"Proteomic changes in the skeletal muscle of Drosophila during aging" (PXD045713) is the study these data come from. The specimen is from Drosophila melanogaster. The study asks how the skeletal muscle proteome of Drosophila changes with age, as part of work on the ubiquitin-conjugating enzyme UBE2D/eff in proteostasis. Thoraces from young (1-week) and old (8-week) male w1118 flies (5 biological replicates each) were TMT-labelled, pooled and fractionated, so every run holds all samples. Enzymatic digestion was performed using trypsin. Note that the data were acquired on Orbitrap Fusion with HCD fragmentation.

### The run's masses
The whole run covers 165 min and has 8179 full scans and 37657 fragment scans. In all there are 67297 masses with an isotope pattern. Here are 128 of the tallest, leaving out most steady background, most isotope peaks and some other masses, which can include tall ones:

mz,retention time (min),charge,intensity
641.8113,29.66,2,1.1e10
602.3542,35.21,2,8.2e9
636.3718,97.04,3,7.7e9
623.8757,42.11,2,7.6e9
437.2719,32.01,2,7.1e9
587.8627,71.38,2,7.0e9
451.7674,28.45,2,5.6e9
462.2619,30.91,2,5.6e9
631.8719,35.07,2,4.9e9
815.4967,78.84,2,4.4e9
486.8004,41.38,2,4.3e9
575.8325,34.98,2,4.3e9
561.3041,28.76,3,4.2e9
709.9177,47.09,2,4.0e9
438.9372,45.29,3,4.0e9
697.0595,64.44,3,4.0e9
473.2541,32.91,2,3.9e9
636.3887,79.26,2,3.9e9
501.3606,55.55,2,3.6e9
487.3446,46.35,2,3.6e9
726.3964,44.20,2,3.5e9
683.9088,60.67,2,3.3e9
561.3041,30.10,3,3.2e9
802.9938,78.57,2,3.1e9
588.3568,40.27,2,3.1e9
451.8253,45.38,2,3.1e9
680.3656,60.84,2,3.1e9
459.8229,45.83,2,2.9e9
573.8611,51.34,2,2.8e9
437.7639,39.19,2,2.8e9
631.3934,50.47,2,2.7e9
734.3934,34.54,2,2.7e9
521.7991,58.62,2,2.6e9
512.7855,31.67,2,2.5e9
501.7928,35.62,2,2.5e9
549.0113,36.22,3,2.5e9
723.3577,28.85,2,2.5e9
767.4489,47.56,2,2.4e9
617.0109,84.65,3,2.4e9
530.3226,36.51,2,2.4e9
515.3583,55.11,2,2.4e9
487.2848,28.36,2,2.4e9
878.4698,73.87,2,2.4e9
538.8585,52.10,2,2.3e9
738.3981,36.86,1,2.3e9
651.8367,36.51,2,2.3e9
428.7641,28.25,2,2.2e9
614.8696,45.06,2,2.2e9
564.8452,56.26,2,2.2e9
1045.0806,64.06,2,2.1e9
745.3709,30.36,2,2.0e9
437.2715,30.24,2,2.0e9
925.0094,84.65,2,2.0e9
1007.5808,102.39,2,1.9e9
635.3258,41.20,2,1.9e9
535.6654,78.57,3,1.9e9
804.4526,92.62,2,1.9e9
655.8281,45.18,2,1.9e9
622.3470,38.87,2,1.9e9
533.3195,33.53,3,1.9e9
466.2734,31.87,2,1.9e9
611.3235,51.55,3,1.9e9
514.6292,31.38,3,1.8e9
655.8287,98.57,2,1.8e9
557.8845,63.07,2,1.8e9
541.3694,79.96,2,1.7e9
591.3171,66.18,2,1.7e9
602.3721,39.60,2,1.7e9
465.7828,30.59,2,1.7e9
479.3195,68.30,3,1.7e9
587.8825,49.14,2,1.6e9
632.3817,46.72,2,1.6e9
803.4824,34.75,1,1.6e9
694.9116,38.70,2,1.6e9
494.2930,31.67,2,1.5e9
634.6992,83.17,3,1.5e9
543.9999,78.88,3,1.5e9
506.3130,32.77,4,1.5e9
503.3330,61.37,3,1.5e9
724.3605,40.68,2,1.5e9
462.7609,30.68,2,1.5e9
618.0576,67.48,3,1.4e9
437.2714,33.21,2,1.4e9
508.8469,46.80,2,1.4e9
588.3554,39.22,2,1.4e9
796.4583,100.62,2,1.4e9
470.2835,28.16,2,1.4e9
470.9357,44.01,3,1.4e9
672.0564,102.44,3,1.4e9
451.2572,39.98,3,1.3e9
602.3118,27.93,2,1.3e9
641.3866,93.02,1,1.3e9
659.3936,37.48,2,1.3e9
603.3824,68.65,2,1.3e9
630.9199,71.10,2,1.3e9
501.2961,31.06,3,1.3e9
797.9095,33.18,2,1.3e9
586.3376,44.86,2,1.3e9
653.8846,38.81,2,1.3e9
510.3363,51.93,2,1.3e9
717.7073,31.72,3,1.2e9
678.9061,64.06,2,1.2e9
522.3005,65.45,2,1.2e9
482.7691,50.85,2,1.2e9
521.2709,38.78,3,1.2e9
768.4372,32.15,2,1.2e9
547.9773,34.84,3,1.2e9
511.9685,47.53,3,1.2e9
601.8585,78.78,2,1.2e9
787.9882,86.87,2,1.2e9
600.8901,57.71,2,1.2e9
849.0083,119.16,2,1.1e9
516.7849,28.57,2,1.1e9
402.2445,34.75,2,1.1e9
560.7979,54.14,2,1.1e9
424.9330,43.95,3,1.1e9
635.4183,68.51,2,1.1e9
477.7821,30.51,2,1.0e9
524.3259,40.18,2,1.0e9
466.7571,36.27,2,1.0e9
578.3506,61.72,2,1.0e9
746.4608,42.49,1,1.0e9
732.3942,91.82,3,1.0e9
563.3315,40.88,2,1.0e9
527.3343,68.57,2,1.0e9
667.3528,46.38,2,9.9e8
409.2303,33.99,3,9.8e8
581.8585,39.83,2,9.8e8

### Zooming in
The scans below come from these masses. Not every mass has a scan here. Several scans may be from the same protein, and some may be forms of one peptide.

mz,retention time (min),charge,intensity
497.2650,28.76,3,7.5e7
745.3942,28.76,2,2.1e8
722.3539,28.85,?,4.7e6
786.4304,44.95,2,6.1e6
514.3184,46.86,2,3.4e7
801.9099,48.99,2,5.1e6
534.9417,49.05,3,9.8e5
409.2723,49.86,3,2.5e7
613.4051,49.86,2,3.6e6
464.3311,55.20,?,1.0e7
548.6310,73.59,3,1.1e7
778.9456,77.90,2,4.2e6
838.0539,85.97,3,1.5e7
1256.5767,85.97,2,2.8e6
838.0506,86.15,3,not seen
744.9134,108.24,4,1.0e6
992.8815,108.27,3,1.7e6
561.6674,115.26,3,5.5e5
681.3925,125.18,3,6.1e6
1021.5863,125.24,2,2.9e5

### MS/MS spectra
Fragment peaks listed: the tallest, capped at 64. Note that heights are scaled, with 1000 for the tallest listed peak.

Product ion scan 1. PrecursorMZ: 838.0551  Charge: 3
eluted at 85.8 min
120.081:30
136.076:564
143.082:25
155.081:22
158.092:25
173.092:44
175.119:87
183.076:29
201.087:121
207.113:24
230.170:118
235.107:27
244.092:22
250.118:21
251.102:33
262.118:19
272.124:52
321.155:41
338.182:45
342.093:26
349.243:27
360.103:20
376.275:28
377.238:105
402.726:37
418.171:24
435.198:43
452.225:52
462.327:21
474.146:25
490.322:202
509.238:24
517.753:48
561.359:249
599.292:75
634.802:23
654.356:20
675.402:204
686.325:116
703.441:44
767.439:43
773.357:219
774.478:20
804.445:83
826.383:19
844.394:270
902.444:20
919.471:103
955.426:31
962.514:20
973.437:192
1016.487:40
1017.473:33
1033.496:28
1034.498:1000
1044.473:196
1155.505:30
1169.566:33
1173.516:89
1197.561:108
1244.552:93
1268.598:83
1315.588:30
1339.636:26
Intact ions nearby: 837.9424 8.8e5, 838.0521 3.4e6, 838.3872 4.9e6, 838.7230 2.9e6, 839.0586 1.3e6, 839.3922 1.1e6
Labelled peaks: 175.119 (y1), 338.182 (y2), 452.225 (y3), 599.292 (y4), 686.325 (y5), 773.357 (y6), 844.394 (y7), 973.437 (y8), 1044.473 (y9), 1173.516 (y10), 1244.552 (y11), 1315.588 (y12), 377.238 (b1), 490.322 (b2), 561.359 (b3), 675.402 (b4), 804.445 (b5), 919.471 (b6), 1034.498 (b7), 1197.561 (b8), 1268.598 (b9), 1339.636 (b10), 158.092 (y1-NH3), 321.155 (y2-NH3), 435.198 (y3-NH3), 826.383 (y7-H2O), 955.426 (y8-H2O), 1155.505 (y10-H2O), 902.444 (b6-NH3), 1016.487 (b7-H2O), 1017.473 (b7-NH3), 349.243 (a1), 462.327 (a2), 1169.566 (a8), 143.082 (AA internal), 173.092 (AE-CO internal), 183.076 (AE-H2O internal), 201.087 (AE internal), 207.113 (YA-CO internal), 235.107 (YA internal), 244.092 (NE internal), 262.118 (FN internal), 272.124 (AAE internal), 342.093 (EDD-H2O internal), 360.103 (EDD internal), 474.146 (NEDD internal), 120.081 (immonium F), 136.076 (immonium Y), 230.170 (cleaved tag)
Best candidate: [TMT6plex]-FLANEDDYAAEAEASSFNYR - 99%

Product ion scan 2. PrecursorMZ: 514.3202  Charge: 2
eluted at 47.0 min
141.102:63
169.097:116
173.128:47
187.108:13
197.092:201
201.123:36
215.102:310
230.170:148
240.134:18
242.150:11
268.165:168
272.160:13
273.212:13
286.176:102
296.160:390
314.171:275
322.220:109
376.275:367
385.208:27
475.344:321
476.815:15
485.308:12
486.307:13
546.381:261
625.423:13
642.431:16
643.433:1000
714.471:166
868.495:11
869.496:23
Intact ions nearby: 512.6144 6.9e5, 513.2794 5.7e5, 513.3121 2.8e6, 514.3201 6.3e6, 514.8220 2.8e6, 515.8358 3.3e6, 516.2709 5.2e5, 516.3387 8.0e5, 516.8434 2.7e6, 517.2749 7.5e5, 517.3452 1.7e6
Labelled peaks: 376.275 (y1), 475.344 (y2), 546.381 (y3), 643.433 (y4), 322.220 (y4++), 714.471 (y5), 215.102 (b2), 314.171 (b3), 385.208 (b4), 625.423 (y4-H2O), 197.092 (b2-H2O), 296.160 (b3-H2O), 187.108 (a2), 286.176 (a3), 141.102 (AP-CO internal), 169.097 (AP internal), 173.128 (TV-CO internal), 201.123 (TV internal), 240.134 (APA internal), 268.165 (VAP internal), 272.160 (TVA internal), 230.170 (cleaved tag)
Best candidate: [Acetyl]-ATVAPAVK[TMT6plex] - 99%

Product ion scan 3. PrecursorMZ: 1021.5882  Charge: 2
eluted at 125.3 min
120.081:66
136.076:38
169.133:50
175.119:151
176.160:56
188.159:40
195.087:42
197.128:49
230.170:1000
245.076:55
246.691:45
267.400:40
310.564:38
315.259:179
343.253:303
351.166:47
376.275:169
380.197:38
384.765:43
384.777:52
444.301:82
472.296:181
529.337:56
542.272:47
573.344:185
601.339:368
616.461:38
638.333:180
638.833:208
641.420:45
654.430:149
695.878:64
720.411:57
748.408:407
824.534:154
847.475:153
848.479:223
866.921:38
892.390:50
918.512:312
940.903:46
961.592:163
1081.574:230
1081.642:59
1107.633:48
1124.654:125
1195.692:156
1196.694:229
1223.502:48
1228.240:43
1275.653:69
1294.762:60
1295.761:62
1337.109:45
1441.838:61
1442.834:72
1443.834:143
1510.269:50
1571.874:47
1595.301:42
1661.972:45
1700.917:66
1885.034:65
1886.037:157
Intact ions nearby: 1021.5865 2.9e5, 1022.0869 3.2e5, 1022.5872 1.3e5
Labelled peaks: 175.119 (y1), 654.430 (y6), 824.534 (y8), 961.592 (y9), 1124.654 (y10), 1195.692 (y11), 1294.762 (y12), 1441.838 (y13), 343.253 (b1), 472.296 (b2), 601.339 (b3), 748.408 (b4), 847.475 (b5), 918.512 (b6), 1081.574 (b7), 1275.653 (b9), 638.333 (b9++), 1107.633 (y10-NH3), 315.259 (a1), 444.301 (a2), 573.344 (a3), 720.411 (a4), 169.133 (PV-CO internal), 195.087 (HG internal), 197.128 (PV internal), 120.081 (immonium F), 136.076 (immonium Y), 230.170 (cleaved tag), 638.833 (b9++ isotope), 1196.694 (y11 isotope), 1295.761 (y12 isotope), 1442.834 (y13 isotope)
Best candidate: [TMT6plex]-LEEFVAYHGLPVLGLR - 99%

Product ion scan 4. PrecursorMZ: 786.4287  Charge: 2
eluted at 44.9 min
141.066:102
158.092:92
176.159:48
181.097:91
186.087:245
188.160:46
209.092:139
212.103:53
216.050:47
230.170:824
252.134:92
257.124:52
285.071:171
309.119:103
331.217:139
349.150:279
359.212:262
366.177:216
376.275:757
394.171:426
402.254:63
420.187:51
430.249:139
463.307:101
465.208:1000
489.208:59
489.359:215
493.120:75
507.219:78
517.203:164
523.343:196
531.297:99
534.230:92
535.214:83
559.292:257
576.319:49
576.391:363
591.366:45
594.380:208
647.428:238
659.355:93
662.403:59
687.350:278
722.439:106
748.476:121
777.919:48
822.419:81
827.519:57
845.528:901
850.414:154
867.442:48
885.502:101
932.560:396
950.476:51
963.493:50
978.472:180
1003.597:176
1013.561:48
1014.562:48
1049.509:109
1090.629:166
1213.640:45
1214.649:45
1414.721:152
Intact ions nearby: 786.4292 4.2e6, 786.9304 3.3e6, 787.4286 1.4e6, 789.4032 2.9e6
Labelled peaks: 376.275 (y1), 523.343 (y2), 594.380 (y3), 722.439 (y4), 885.502 (y5), 1013.561 (y6), 1213.640 (y8), 359.212 (b1), 430.249 (b2), 559.292 (b3), 687.350 (b4), 850.414 (b5), 978.472 (b6), 1049.509 (b7), 331.217 (a1), 402.254 (a2), 531.297 (a3), 659.355 (a4), 822.419 (a5), 950.476 (a6), 777.919 (prec-NH3++), 420.187 (QYQ internal), 230.170 (cleaved tag), 1014.562 (y6 isotope), 1214.649 (y8 isotope)
Best candidate: [TMT6plex]-EAEQYQAFK[TMT6plex] - 99%

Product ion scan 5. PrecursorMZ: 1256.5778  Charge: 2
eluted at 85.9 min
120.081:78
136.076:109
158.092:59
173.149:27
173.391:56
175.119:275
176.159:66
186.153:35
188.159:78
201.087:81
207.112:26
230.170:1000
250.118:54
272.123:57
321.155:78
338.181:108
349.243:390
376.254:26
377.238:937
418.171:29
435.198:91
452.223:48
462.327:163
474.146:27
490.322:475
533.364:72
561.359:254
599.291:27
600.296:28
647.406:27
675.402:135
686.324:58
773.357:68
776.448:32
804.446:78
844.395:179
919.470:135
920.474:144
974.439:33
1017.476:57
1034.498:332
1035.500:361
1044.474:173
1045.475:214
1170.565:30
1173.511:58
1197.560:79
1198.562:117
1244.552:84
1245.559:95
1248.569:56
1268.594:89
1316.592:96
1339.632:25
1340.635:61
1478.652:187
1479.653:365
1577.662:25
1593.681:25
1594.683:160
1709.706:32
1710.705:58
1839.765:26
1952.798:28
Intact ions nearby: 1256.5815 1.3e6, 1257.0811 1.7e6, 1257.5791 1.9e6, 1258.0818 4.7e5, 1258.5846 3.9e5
Same neutral mass as scan 1, in a different charge state and at about the same time. The peaks in common include that scan's y3, y4, y5, y6, y7, y9, y10 and y11.
Labelled peaks: 175.119 (y1), 338.181 (y2), 452.223 (y3), 599.291 (y4), 686.324 (y5), 773.357 (y6), 844.395 (y7), 1044.474 (y9), 1173.511 (y10), 1244.552 (y11), 1478.652 (y13), 1593.681 (y14), 377.238 (b1), 490.322 (b2), 561.359 (b3), 675.402 (b4), 804.446 (b5), 919.470 (b6), 1034.498 (b7), 1197.560 (b8), 1268.594 (b9), 1339.632 (b10), 158.092 (y1-NH3), 321.155 (y2-NH3), 435.198 (y3-NH3), 1017.476 (b7-NH3), 349.243 (a1), 462.327 (a2), 533.364 (a3), 647.406 (a4), 776.448 (a5), 201.087 (AE internal), 272.123 (AAE internal), 474.146 (NEDD internal), 120.081 (immonium F), 136.076 (immonium Y), 230.170 (cleaved tag), 920.474 (b6 isotope), 1035.500 (b7 isotope), 1045.475 (y9 isotope), 1198.562 (b8 isotope), 1245.559 (y11 isotope)
Best candidate: [TMT6plex]-FLANEDDYAAEAEASSFNYR - 99%

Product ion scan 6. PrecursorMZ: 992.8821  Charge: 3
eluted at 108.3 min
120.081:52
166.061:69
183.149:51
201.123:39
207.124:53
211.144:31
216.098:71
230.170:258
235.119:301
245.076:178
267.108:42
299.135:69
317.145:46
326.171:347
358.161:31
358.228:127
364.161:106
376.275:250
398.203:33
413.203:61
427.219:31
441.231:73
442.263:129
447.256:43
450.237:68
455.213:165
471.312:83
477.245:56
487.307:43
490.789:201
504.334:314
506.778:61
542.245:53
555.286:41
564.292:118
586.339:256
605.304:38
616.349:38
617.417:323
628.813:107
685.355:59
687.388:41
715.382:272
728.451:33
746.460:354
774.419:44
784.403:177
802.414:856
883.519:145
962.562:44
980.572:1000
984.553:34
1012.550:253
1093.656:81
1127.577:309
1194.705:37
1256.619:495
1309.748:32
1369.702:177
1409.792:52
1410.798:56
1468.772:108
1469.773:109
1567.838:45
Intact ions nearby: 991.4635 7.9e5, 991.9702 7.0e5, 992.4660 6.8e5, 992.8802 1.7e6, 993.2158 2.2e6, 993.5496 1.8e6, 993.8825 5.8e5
Labelled peaks: 376.275 (y1), 504.334 (y2), 617.417 (y3), 746.460 (y4), 883.519 (y5), 442.263 (y5++), 980.572 (y6), 490.789 (y6++), 1093.656 (y7), 1194.705 (y8), 1409.792 (y10), 358.228 (b1), 471.312 (b2), 586.339 (b3), 715.382 (b4), 802.414 (b5), 1012.550 (b7), 1127.577 (b8), 1256.619 (b9), 1369.702 (b10), 1468.772 (b11), 1567.838 (b12), 487.307 (y2-NH3), 728.451 (y4-H2O), 962.562 (y6-H2O), 784.403 (b5-H2O), 687.388 (a4), 774.419 (a5), 984.553 (a7), 183.149 (PI-CO internal), 201.123 (VT internal), 207.124 (PH-CO internal), 211.144 (PI internal), 216.098 (TN internal), 235.119 (PH internal), 245.076 (DE internal), 267.108 (HE internal), 299.135 (TNT-H2O internal), 317.145 (TNT internal), 326.171 (PID internal), 358.161 (LDE internal), 364.161 (PHE internal), 413.203 (SPID internal), 427.219 (ESPI internal), 455.213 (PIDE internal), 477.245 (IPHE internal), 605.304 (PHEIQ internal), 230.170 (cleaved tag), 1410.798 (y10 isotope), 1469.773 (b11 isotope)
Best candidate: [TMT6plex]-QLDESPIDEIVVTNTIPHEIQK[TMT6plex] - 99%

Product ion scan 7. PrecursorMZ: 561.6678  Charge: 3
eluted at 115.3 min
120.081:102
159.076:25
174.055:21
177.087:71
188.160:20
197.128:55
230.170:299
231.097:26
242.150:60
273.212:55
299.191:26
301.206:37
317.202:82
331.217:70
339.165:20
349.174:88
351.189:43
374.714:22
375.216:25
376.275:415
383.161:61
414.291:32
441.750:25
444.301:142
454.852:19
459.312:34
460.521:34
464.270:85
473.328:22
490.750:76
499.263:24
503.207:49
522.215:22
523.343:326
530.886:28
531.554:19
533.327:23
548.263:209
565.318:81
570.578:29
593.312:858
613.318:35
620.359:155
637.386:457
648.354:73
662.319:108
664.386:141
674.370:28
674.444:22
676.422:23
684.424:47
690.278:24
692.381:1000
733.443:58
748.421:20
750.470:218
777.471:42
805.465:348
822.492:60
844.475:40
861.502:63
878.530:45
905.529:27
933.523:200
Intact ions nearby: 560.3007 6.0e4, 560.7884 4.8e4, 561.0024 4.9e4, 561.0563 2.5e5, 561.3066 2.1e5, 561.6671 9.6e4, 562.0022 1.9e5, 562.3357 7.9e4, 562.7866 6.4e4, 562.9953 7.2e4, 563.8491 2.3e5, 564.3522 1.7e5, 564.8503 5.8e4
Labelled peaks: 376.275 (y1), 523.343 (y2), 637.386 (y3), 750.470 (y4), 878.530 (y5), 317.202 (b1), 464.270 (b2), 593.312 (b3), 692.381 (b4), 805.465 (b5), 933.523 (b6), 620.359 (y3-NH3), 733.443 (y4-NH3), 861.502 (y5-NH3), 674.370 (b4-H2O), 565.318 (a3), 664.386 (a4), 777.471 (a5), 905.529 (a6), 242.150 (LQ internal), 120.081 (immonium F), 230.170 (cleaved tag)
Best candidate: [TMT6plex]-SFEVLQLNFK[TMT6plex] - 99%

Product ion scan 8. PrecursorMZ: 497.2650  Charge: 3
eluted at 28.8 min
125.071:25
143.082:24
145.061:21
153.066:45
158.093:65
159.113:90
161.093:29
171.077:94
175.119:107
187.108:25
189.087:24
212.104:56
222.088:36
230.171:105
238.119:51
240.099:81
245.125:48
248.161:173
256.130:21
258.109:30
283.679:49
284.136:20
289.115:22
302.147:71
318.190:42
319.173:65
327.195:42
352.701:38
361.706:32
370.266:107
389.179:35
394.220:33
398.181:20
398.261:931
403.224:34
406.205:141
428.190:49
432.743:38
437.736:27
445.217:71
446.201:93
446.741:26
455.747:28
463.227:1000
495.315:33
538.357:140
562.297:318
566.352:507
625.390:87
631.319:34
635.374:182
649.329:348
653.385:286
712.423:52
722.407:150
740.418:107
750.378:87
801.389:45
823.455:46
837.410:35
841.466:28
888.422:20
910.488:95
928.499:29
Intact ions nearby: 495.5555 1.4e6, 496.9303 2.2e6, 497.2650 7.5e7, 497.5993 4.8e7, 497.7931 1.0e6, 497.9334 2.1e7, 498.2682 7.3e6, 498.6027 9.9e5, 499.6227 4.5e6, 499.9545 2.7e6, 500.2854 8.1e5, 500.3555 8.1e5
Labelled peaks: 175.119 (y1), 319.173 (y3), 406.205 (y4), 463.227 (y5), 562.297 (y6), 649.329 (y7), 750.378 (y8), 837.410 (y9), 398.261 (b2), 495.315 (b3), 566.352 (b4), 653.385 (b5), 740.418 (b6), 841.466 (b7), 928.499 (b8), 158.093 (y1-NH3), 245.125 (y2-NH3), 302.147 (y3-NH3), 389.179 (y4-NH3), 445.217 (y5-H2O), 446.201 (y5-NH3), 631.319 (y7-H2O), 635.374 (b5-H2O), 722.407 (b6-H2O), 823.455 (b7-H2O), 910.488 (b8-H2O), 370.266 (a2), 538.357 (a4), 625.390 (a5), 712.423 (a6), 145.061 (GS internal), 159.113 (SV-CO internal), 161.093 (ST-CO internal), 171.077 (ST-H2O internal), 187.108 (SV internal), 189.087 (ST internal), 238.119 (PAS-H2O internal), 256.130 (PAS internal), 289.115 (GSGS internal), 230.171 (cleaved tag)
Best candidate: [TMT6plex]-PAPASSTSVGSGSR - 99%

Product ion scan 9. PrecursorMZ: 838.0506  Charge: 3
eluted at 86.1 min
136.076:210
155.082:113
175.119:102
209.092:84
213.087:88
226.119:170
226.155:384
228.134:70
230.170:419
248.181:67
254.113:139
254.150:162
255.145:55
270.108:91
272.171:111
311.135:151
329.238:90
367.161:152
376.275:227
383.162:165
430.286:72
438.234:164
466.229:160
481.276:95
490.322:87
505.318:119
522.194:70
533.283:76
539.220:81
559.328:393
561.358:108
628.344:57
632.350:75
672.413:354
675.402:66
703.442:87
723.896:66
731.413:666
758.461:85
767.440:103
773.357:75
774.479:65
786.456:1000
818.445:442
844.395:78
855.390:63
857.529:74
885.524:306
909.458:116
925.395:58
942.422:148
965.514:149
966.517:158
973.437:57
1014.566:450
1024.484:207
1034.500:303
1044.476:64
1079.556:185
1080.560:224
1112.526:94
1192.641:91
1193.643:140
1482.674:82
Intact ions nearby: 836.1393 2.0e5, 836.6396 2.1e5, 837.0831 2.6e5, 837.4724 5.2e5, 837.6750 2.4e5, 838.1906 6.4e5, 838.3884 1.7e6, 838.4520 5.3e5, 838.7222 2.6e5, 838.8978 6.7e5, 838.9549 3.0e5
The same neutral mass as scan 5, in a different charge state and at about the same time. Shared peaks include that scan's b2, b3, b4, b7, y1, y6, y7 and y9.
Labelled peaks: 175.119 (y1), 773.357 (y6), 844.395 (y7), 973.437 (y8), 1044.476 (y9), 490.322 (b2), 561.358 (b3), 675.402 (b4), 1034.500 (b7), 136.076 (immonium Y), 230.170 (cleaved tag)
Best candidate: [TMT6plex]-FLANEDDYAAEAEASSFNYR - 90%

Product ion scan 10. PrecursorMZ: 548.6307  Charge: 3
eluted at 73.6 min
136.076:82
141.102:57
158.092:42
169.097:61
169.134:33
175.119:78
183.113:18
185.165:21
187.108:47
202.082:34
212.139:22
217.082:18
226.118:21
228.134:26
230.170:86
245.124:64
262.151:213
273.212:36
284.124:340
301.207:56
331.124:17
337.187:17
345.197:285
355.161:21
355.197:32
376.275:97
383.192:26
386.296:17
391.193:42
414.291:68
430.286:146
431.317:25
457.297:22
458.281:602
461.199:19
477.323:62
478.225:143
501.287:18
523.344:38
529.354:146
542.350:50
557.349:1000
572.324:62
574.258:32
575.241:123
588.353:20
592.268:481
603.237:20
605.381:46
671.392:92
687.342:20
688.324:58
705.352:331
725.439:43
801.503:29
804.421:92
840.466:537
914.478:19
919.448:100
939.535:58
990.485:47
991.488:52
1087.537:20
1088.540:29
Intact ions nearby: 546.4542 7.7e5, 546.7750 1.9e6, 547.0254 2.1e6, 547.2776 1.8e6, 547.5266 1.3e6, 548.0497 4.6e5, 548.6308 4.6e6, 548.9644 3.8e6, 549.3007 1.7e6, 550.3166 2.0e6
Labelled peaks: 175.119 (y1), 262.151 (y2), 391.193 (y3), 478.225 (y4), 592.268 (y5), 705.352 (y6), 804.421 (y7), 919.448 (y8), 990.485 (y9), 1087.537 (y10), 345.197 (b1), 458.281 (b2), 557.349 (b3), 725.439 (b5), 840.466 (b6), 939.535 (b7), 158.092 (y1-NH3), 245.124 (y2-NH3), 461.199 (y4-NH3), 574.258 (y5-H2O), 575.241 (y5-NH3), 687.342 (y6-H2O), 688.324 (y6-NH3), 430.286 (a2), 529.354 (a3), 141.102 (PA-CO internal), 169.097 (PA internal), 202.082 (NS internal), 217.082 (SE internal), 228.134 (LN internal), 284.124 (PAD internal), 331.124 (NSE internal), 383.192 (VPAD internal), 230.170 (cleaved tag), 991.488 (y9 isotope)
Best candidate: [TMT6plex]-DLVPADVLNSESR - 99%

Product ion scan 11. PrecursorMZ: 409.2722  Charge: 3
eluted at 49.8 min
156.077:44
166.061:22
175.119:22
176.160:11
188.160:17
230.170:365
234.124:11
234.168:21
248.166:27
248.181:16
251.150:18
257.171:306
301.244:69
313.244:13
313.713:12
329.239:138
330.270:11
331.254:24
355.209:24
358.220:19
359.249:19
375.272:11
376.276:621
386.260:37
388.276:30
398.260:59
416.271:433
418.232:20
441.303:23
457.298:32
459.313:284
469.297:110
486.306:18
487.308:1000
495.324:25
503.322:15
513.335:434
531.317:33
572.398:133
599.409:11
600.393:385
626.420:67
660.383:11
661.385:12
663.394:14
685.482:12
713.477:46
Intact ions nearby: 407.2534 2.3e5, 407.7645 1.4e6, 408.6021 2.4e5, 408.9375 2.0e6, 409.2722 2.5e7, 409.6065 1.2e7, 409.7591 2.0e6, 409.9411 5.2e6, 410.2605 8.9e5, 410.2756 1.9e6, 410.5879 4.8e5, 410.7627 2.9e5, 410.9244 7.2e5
Labelled peaks: 376.276 (y1), 513.335 (y2), 257.171 (y2++), 626.420 (y3), 313.713 (y3++), 329.239 (b1), 416.271 (b2), 487.308 (b3), 600.393 (b4), 713.477 (b5), 359.249 (y1-NH3), 495.324 (y2-H2O), 398.260 (b2-H2O), 469.297 (b3-H2O), 301.244 (a1), 388.276 (a2), 459.313 (a3), 572.398 (a4), 685.482 (a5), 251.150 (IH internal), 230.170 (cleaved tag)
Best candidate: [TMT6plex]-VSAIIHK[TMT6plex] - 99%

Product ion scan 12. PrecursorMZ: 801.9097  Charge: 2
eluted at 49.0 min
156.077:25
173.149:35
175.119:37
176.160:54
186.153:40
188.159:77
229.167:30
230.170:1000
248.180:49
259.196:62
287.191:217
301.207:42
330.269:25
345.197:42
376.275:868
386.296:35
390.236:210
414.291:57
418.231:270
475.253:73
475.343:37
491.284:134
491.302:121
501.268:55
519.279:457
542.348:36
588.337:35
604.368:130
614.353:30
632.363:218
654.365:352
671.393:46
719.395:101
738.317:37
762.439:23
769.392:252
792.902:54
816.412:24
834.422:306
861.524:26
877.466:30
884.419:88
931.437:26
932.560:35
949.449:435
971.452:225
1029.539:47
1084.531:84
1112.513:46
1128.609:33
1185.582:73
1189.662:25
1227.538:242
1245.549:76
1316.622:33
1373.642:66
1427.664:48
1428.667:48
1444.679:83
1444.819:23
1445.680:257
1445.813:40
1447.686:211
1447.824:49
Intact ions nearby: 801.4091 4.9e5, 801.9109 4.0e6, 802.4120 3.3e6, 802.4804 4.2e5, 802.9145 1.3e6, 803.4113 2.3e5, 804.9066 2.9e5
Labelled peaks: 376.275 (y1), 491.302 (y2), 654.365 (y3), 769.392 (y4), 884.419 (y5), 971.452 (y6), 1084.531 (y7), 1185.582 (y8), 1316.622 (y9), 287.191 (b1), 418.231 (b2), 519.279 (b3), 632.363 (b4), 719.395 (b5), 834.422 (b6), 949.449 (b7), 1112.513 (b8), 1227.538 (b9), 501.268 (b3-H2O), 614.353 (b4-H2O), 816.412 (b6-H2O), 931.437 (b7-H2O), 259.196 (a1), 390.236 (a2), 491.284 (a3), 604.368 (a4), 792.902 (prec-H2O++), 230.170 (cleaved tag)
Best candidate: [TMT6plex]-GMTISDDYDK[TMT6plex] - 99%

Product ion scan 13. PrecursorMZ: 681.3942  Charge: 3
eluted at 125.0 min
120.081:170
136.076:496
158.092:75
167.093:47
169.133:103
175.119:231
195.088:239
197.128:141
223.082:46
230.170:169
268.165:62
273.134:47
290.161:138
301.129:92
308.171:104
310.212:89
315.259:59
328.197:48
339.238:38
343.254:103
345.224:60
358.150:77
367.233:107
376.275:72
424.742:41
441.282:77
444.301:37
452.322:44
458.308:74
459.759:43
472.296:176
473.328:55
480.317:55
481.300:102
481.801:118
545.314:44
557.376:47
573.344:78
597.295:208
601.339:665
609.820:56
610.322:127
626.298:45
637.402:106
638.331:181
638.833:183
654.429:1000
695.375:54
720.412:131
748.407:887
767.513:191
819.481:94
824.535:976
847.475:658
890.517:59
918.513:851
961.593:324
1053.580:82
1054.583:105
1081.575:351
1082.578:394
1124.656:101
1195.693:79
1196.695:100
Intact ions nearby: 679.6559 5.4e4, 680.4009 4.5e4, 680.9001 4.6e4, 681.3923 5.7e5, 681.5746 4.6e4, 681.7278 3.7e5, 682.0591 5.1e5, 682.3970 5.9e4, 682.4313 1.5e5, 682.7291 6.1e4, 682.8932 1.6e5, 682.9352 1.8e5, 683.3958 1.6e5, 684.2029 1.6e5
Same neutral mass as scan 3, in a different charge state and at about the same time. Shared peaks include that scan's b7, b9++, y1, y6, y8, y9, y10 and y11.
Labelled peaks: 175.119 (y1), 345.224 (y3), 458.308 (y4), 557.376 (y5), 654.429 (y6), 767.513 (y7), 824.535 (y8), 961.593 (y9), 481.300 (y9++), 1124.656 (y10), 1195.693 (y11), 343.254 (b1), 472.296 (b2), 601.339 (b3), 748.407 (b4), 847.475 (b5), 918.513 (b6), 1081.575 (b7), 609.820 (b8++), 638.331 (b9++), 158.092 (y1-NH3), 328.197 (y3-NH3), 441.282 (y4-NH3), 637.402 (y6-NH3), 315.259 (a1), 444.301 (a2), 573.344 (a3), 720.412 (a4), 819.481 (a5), 890.517 (a6), 1053.580 (a7), 167.093 (HG-CO internal), 169.133 (PV-CO internal), 195.088 (HG internal), 197.128 (PV internal), 268.165 (GLP internal), 273.134 (YH-CO internal), 301.129 (YH internal), 308.171 (HGL internal), 310.212 (LPV internal), 358.150 (YHG internal), 367.233 (GLPV internal), 480.317 (PVLGL internal), 120.081 (immonium F), 136.076 (immonium Y), 230.170 (cleaved tag), 481.801 (y9++ isotope), 638.833 (b9++ isotope), 1054.583 (a7 isotope), 1082.578 (b7 isotope), 1196.695 (y11 isotope)
Best candidate: [TMT6plex]-LEEFVAYHGLPVLGLR - 99%

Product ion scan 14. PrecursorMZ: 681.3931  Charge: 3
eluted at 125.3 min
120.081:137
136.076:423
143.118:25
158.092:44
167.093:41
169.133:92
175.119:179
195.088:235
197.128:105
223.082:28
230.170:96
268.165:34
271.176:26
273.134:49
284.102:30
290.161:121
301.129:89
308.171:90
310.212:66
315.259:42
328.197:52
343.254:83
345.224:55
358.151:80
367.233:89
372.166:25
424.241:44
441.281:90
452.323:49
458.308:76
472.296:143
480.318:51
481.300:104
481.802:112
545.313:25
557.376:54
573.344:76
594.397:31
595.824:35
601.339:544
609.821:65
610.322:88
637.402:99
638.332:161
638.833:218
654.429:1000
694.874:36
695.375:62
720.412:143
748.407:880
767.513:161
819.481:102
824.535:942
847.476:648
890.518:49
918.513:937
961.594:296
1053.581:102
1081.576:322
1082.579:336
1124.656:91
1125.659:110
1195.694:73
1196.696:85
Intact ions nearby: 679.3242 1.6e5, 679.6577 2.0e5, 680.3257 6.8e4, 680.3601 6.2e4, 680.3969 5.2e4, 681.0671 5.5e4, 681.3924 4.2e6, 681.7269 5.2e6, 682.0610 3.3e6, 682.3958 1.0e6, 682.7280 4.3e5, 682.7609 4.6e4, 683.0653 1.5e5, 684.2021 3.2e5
Same precursor as scan 13 and at about the same time. Shared peaks include that scan's y5, y6, y7, y8, y9, y9++, y10 and y11.
Labelled peaks: 175.119 (y1), 345.224 (y3), 458.308 (y4), 557.376 (y5), 654.429 (y6), 767.513 (y7), 824.535 (y8), 961.594 (y9), 481.300 (y9++), 1124.656 (y10), 1195.694 (y11), 343.254 (b1), 472.296 (b2), 601.339 (b3), 748.407 (b4), 847.476 (b5), 918.513 (b6), 1081.576 (b7), 609.821 (b8++), 638.332 (b9++), 694.874 (b10++), 158.092 (y1-NH3), 271.176 (y2-NH3), 328.197 (y3-NH3), 441.281 (y4-NH3), 637.402 (y6-NH3), 315.259 (a1), 573.344 (a3), 720.412 (a4), 819.481 (a5), 890.518 (a6), 1053.581 (a7), 167.093 (HG-CO internal), 169.133 (PV-CO internal), 195.088 (HG internal), 197.128 (PV internal), 268.165 (GLP internal), 273.134 (YH-CO internal), 301.129 (YH internal), 308.171 (HGL internal), 310.212 (LPV internal), 358.151 (YHG internal), 367.233 (GLPV internal), 372.166 (AYH internal), 480.318 (PVLGL internal), 120.081 (immonium F), 136.076 (immonium Y), 230.170 (cleaved tag), 481.802 (y9++ isotope), 610.322 (b8++ isotope), 638.833 (b9++ isotope), 1082.579 (b7 isotope), 1125.659 (y10 isotope), 1196.696 (y11 isotope)
Best candidate: [TMT6plex]-LEEFVAYHGLPVLGLR - 99%

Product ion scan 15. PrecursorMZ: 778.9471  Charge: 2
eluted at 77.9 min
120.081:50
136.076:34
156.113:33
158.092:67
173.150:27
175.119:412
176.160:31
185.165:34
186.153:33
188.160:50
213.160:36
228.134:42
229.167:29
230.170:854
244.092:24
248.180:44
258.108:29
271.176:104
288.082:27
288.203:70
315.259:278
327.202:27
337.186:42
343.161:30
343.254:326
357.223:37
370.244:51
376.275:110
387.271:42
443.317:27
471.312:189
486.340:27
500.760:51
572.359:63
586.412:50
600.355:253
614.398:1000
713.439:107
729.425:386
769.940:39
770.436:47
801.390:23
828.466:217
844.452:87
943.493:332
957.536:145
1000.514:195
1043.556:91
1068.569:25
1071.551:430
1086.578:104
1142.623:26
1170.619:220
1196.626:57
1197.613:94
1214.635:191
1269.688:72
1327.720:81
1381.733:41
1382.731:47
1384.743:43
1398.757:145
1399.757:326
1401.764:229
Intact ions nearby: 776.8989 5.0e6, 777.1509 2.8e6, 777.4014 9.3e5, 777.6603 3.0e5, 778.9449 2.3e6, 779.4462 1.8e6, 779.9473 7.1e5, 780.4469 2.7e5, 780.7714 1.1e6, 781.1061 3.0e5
Labelled peaks: 175.119 (y1), 288.203 (y2), 387.271 (y3), 486.340 (y4), 614.398 (y6), 729.425 (y7), 844.452 (y8), 957.536 (y9), 1086.578 (y10), 1214.635 (y11), 343.254 (b1), 471.312 (b2), 600.355 (b3), 713.439 (b4), 828.466 (b5), 943.493 (b6), 1000.514 (b7), 1071.551 (b8), 1170.619 (b9), 1269.688 (b10), 158.092 (y1-NH3), 271.176 (y2-NH3), 370.244 (y3-NH3), 1068.569 (y10-H2O), 1196.626 (y11-H2O), 1197.613 (y11-NH3), 315.259 (a1), 443.317 (a2), 572.359 (a3), 1043.556 (a8), 1142.623 (a9), 769.940 (prec-H2O++), 770.436 (prec-NH3++), 185.165 (VL-CO internal), 213.160 (VL internal), 228.134 (GAV internal), 244.092 (DGA internal), 258.108 (QE internal), 288.082 (DDG internal), 327.202 (GAVV internal), 343.161 (DGAV internal), 230.170 (cleaved tag)
Best candidate: [TMT6plex]-IQELDDGAVVLR - 99%

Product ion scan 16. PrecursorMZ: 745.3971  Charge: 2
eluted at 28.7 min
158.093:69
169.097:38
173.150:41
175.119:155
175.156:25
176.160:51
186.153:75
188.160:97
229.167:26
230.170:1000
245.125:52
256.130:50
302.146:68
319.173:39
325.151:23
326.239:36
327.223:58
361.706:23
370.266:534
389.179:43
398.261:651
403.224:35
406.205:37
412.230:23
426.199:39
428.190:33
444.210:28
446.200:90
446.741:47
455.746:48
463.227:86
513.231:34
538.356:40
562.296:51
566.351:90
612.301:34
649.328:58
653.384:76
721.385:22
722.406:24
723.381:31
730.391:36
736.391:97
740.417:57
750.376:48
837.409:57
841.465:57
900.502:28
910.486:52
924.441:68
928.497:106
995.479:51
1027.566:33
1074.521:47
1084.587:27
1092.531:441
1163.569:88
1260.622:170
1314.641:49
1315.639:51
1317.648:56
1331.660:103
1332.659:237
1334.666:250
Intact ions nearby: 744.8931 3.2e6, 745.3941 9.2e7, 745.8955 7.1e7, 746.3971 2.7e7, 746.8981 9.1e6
The same neutral mass as scan 8, in a different charge state and at about the same time. The peaks in common include that scan's y1, y3, y4, y5, y6, y7, y8 and y9.
Labelled peaks: 175.119 (y1), 319.173 (y3), 406.205 (y4), 463.227 (y5), 562.296 (y6), 649.328 (y7), 750.376 (y8), 837.409 (y9), 924.441 (y10), 995.479 (y11), 1092.531 (y12), 1163.569 (y13), 327.223 (b1), 398.261 (b2), 566.351 (b4), 653.384 (b5), 740.417 (b6), 841.465 (b7), 928.497 (b8), 1027.566 (b9), 1084.587 (b10), 158.093 (y1-NH3), 245.125 (y2-NH3), 302.146 (y3-NH3), 389.179 (y4-NH3), 446.200 (y5-NH3), 1074.521 (y12-H2O), 722.406 (b6-H2O), 910.486 (b8-H2O), 370.266 (a2), 538.356 (a4), 900.502 (a8), 736.391 (prec-H2O++), 169.097 (AP internal), 256.130 (PAS internal), 444.210 (PASST internal), 230.170 (cleaved tag)
Best candidate: [TMT6plex]-PAPASSTSVGSGSR - 99%

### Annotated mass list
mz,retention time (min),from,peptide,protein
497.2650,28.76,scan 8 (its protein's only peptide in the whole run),[TMT6plex]-PAPASSTSVGSGSR,Sec61beta (rests on one peptide)
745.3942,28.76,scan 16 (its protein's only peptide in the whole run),[TMT6plex]-PAPASSTSVGSGSR,Sec61beta (rests on one peptide)
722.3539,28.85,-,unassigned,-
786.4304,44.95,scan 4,[TMT6plex]-EAEQYQAFK[TMT6plex],"Uncharacterized protein, isoform C (M9PHU0)"
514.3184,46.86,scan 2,[Acetyl]-ATVAPAVK[TMT6plex],glutamyl aminopeptidase (C7LAE2)
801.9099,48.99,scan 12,[TMT6plex]-GMTISDDYDK[TMT6plex],eIF5
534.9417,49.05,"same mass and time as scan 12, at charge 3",[TMT6plex]-GMTISDDYDK[TMT6plex],eIF5
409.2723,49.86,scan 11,[TMT6plex]-VSAIIHK[TMT6plex],Spn42Da
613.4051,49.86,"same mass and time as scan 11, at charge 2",[TMT6plex]-VSAIIHK[TMT6plex],Spn42Da
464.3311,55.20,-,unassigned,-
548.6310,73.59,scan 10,[TMT6plex]-DLVPADVLNSESR,Spn42Da
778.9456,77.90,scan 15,[TMT6plex]-IQELDDGAVVLR,"Uncharacterized protein, isoform C (M9PHU0)"
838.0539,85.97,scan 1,[TMT6plex]-FLANEDDYAAEAEASSFNYR,glutamyl aminopeptidase (C7LAE2)
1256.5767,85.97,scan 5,[TMT6plex]-FLANEDDYAAEAEASSFNYR,glutamyl aminopeptidase (C7LAE2)
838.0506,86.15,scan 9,[TMT6plex]-FLANEDDYAAEAEASSFNYR,glutamyl aminopeptidase (C7LAE2)
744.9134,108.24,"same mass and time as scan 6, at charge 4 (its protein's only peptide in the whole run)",[TMT6plex]-QLDESPIDEIVVTNTIPHEIQK[TMT6plex],GH23275p (Q9VA53) (rests on one peptide)
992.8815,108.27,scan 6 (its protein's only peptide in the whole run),[TMT6plex]-QLDESPIDEIVVTNTIPHEIQK[TMT6plex],GH23275p (Q9VA53) (rests on one peptide)
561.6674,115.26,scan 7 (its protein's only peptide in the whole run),[TMT6plex]-SFEVLQLNFK[TMT6plex],Smg5 (rests on one peptide)
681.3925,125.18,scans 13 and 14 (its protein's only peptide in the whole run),[TMT6plex]-LEEFVAYHGLPVLGLR,CG2200 (rests on one peptide)
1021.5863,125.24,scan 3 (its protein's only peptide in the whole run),[TMT6plex]-LEEFVAYHGLPVLGLR,CG2200 (rests on one peptide)

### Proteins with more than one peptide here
- Scans 1, 2, 5 and 9: 2 peptides of glutamyl aminopeptidase (CG32473-RC, C7LAE2). These scans cover residues 124-131 and 620-639 of its 1025 residues.
- Scans 4 and 15: 2 peptides of Uncharacterized protein, isoform C (CG12432, M9PHU0). These scans cover residues 1170-1178 and 1886-1897 of its 2263 residues.
- Scans 10 and 11: 2 peptides of Serpin 4 (Spn42Da, Q7K8Y5). These scans cover residues 181-193 and 344-350 of its 424 residues.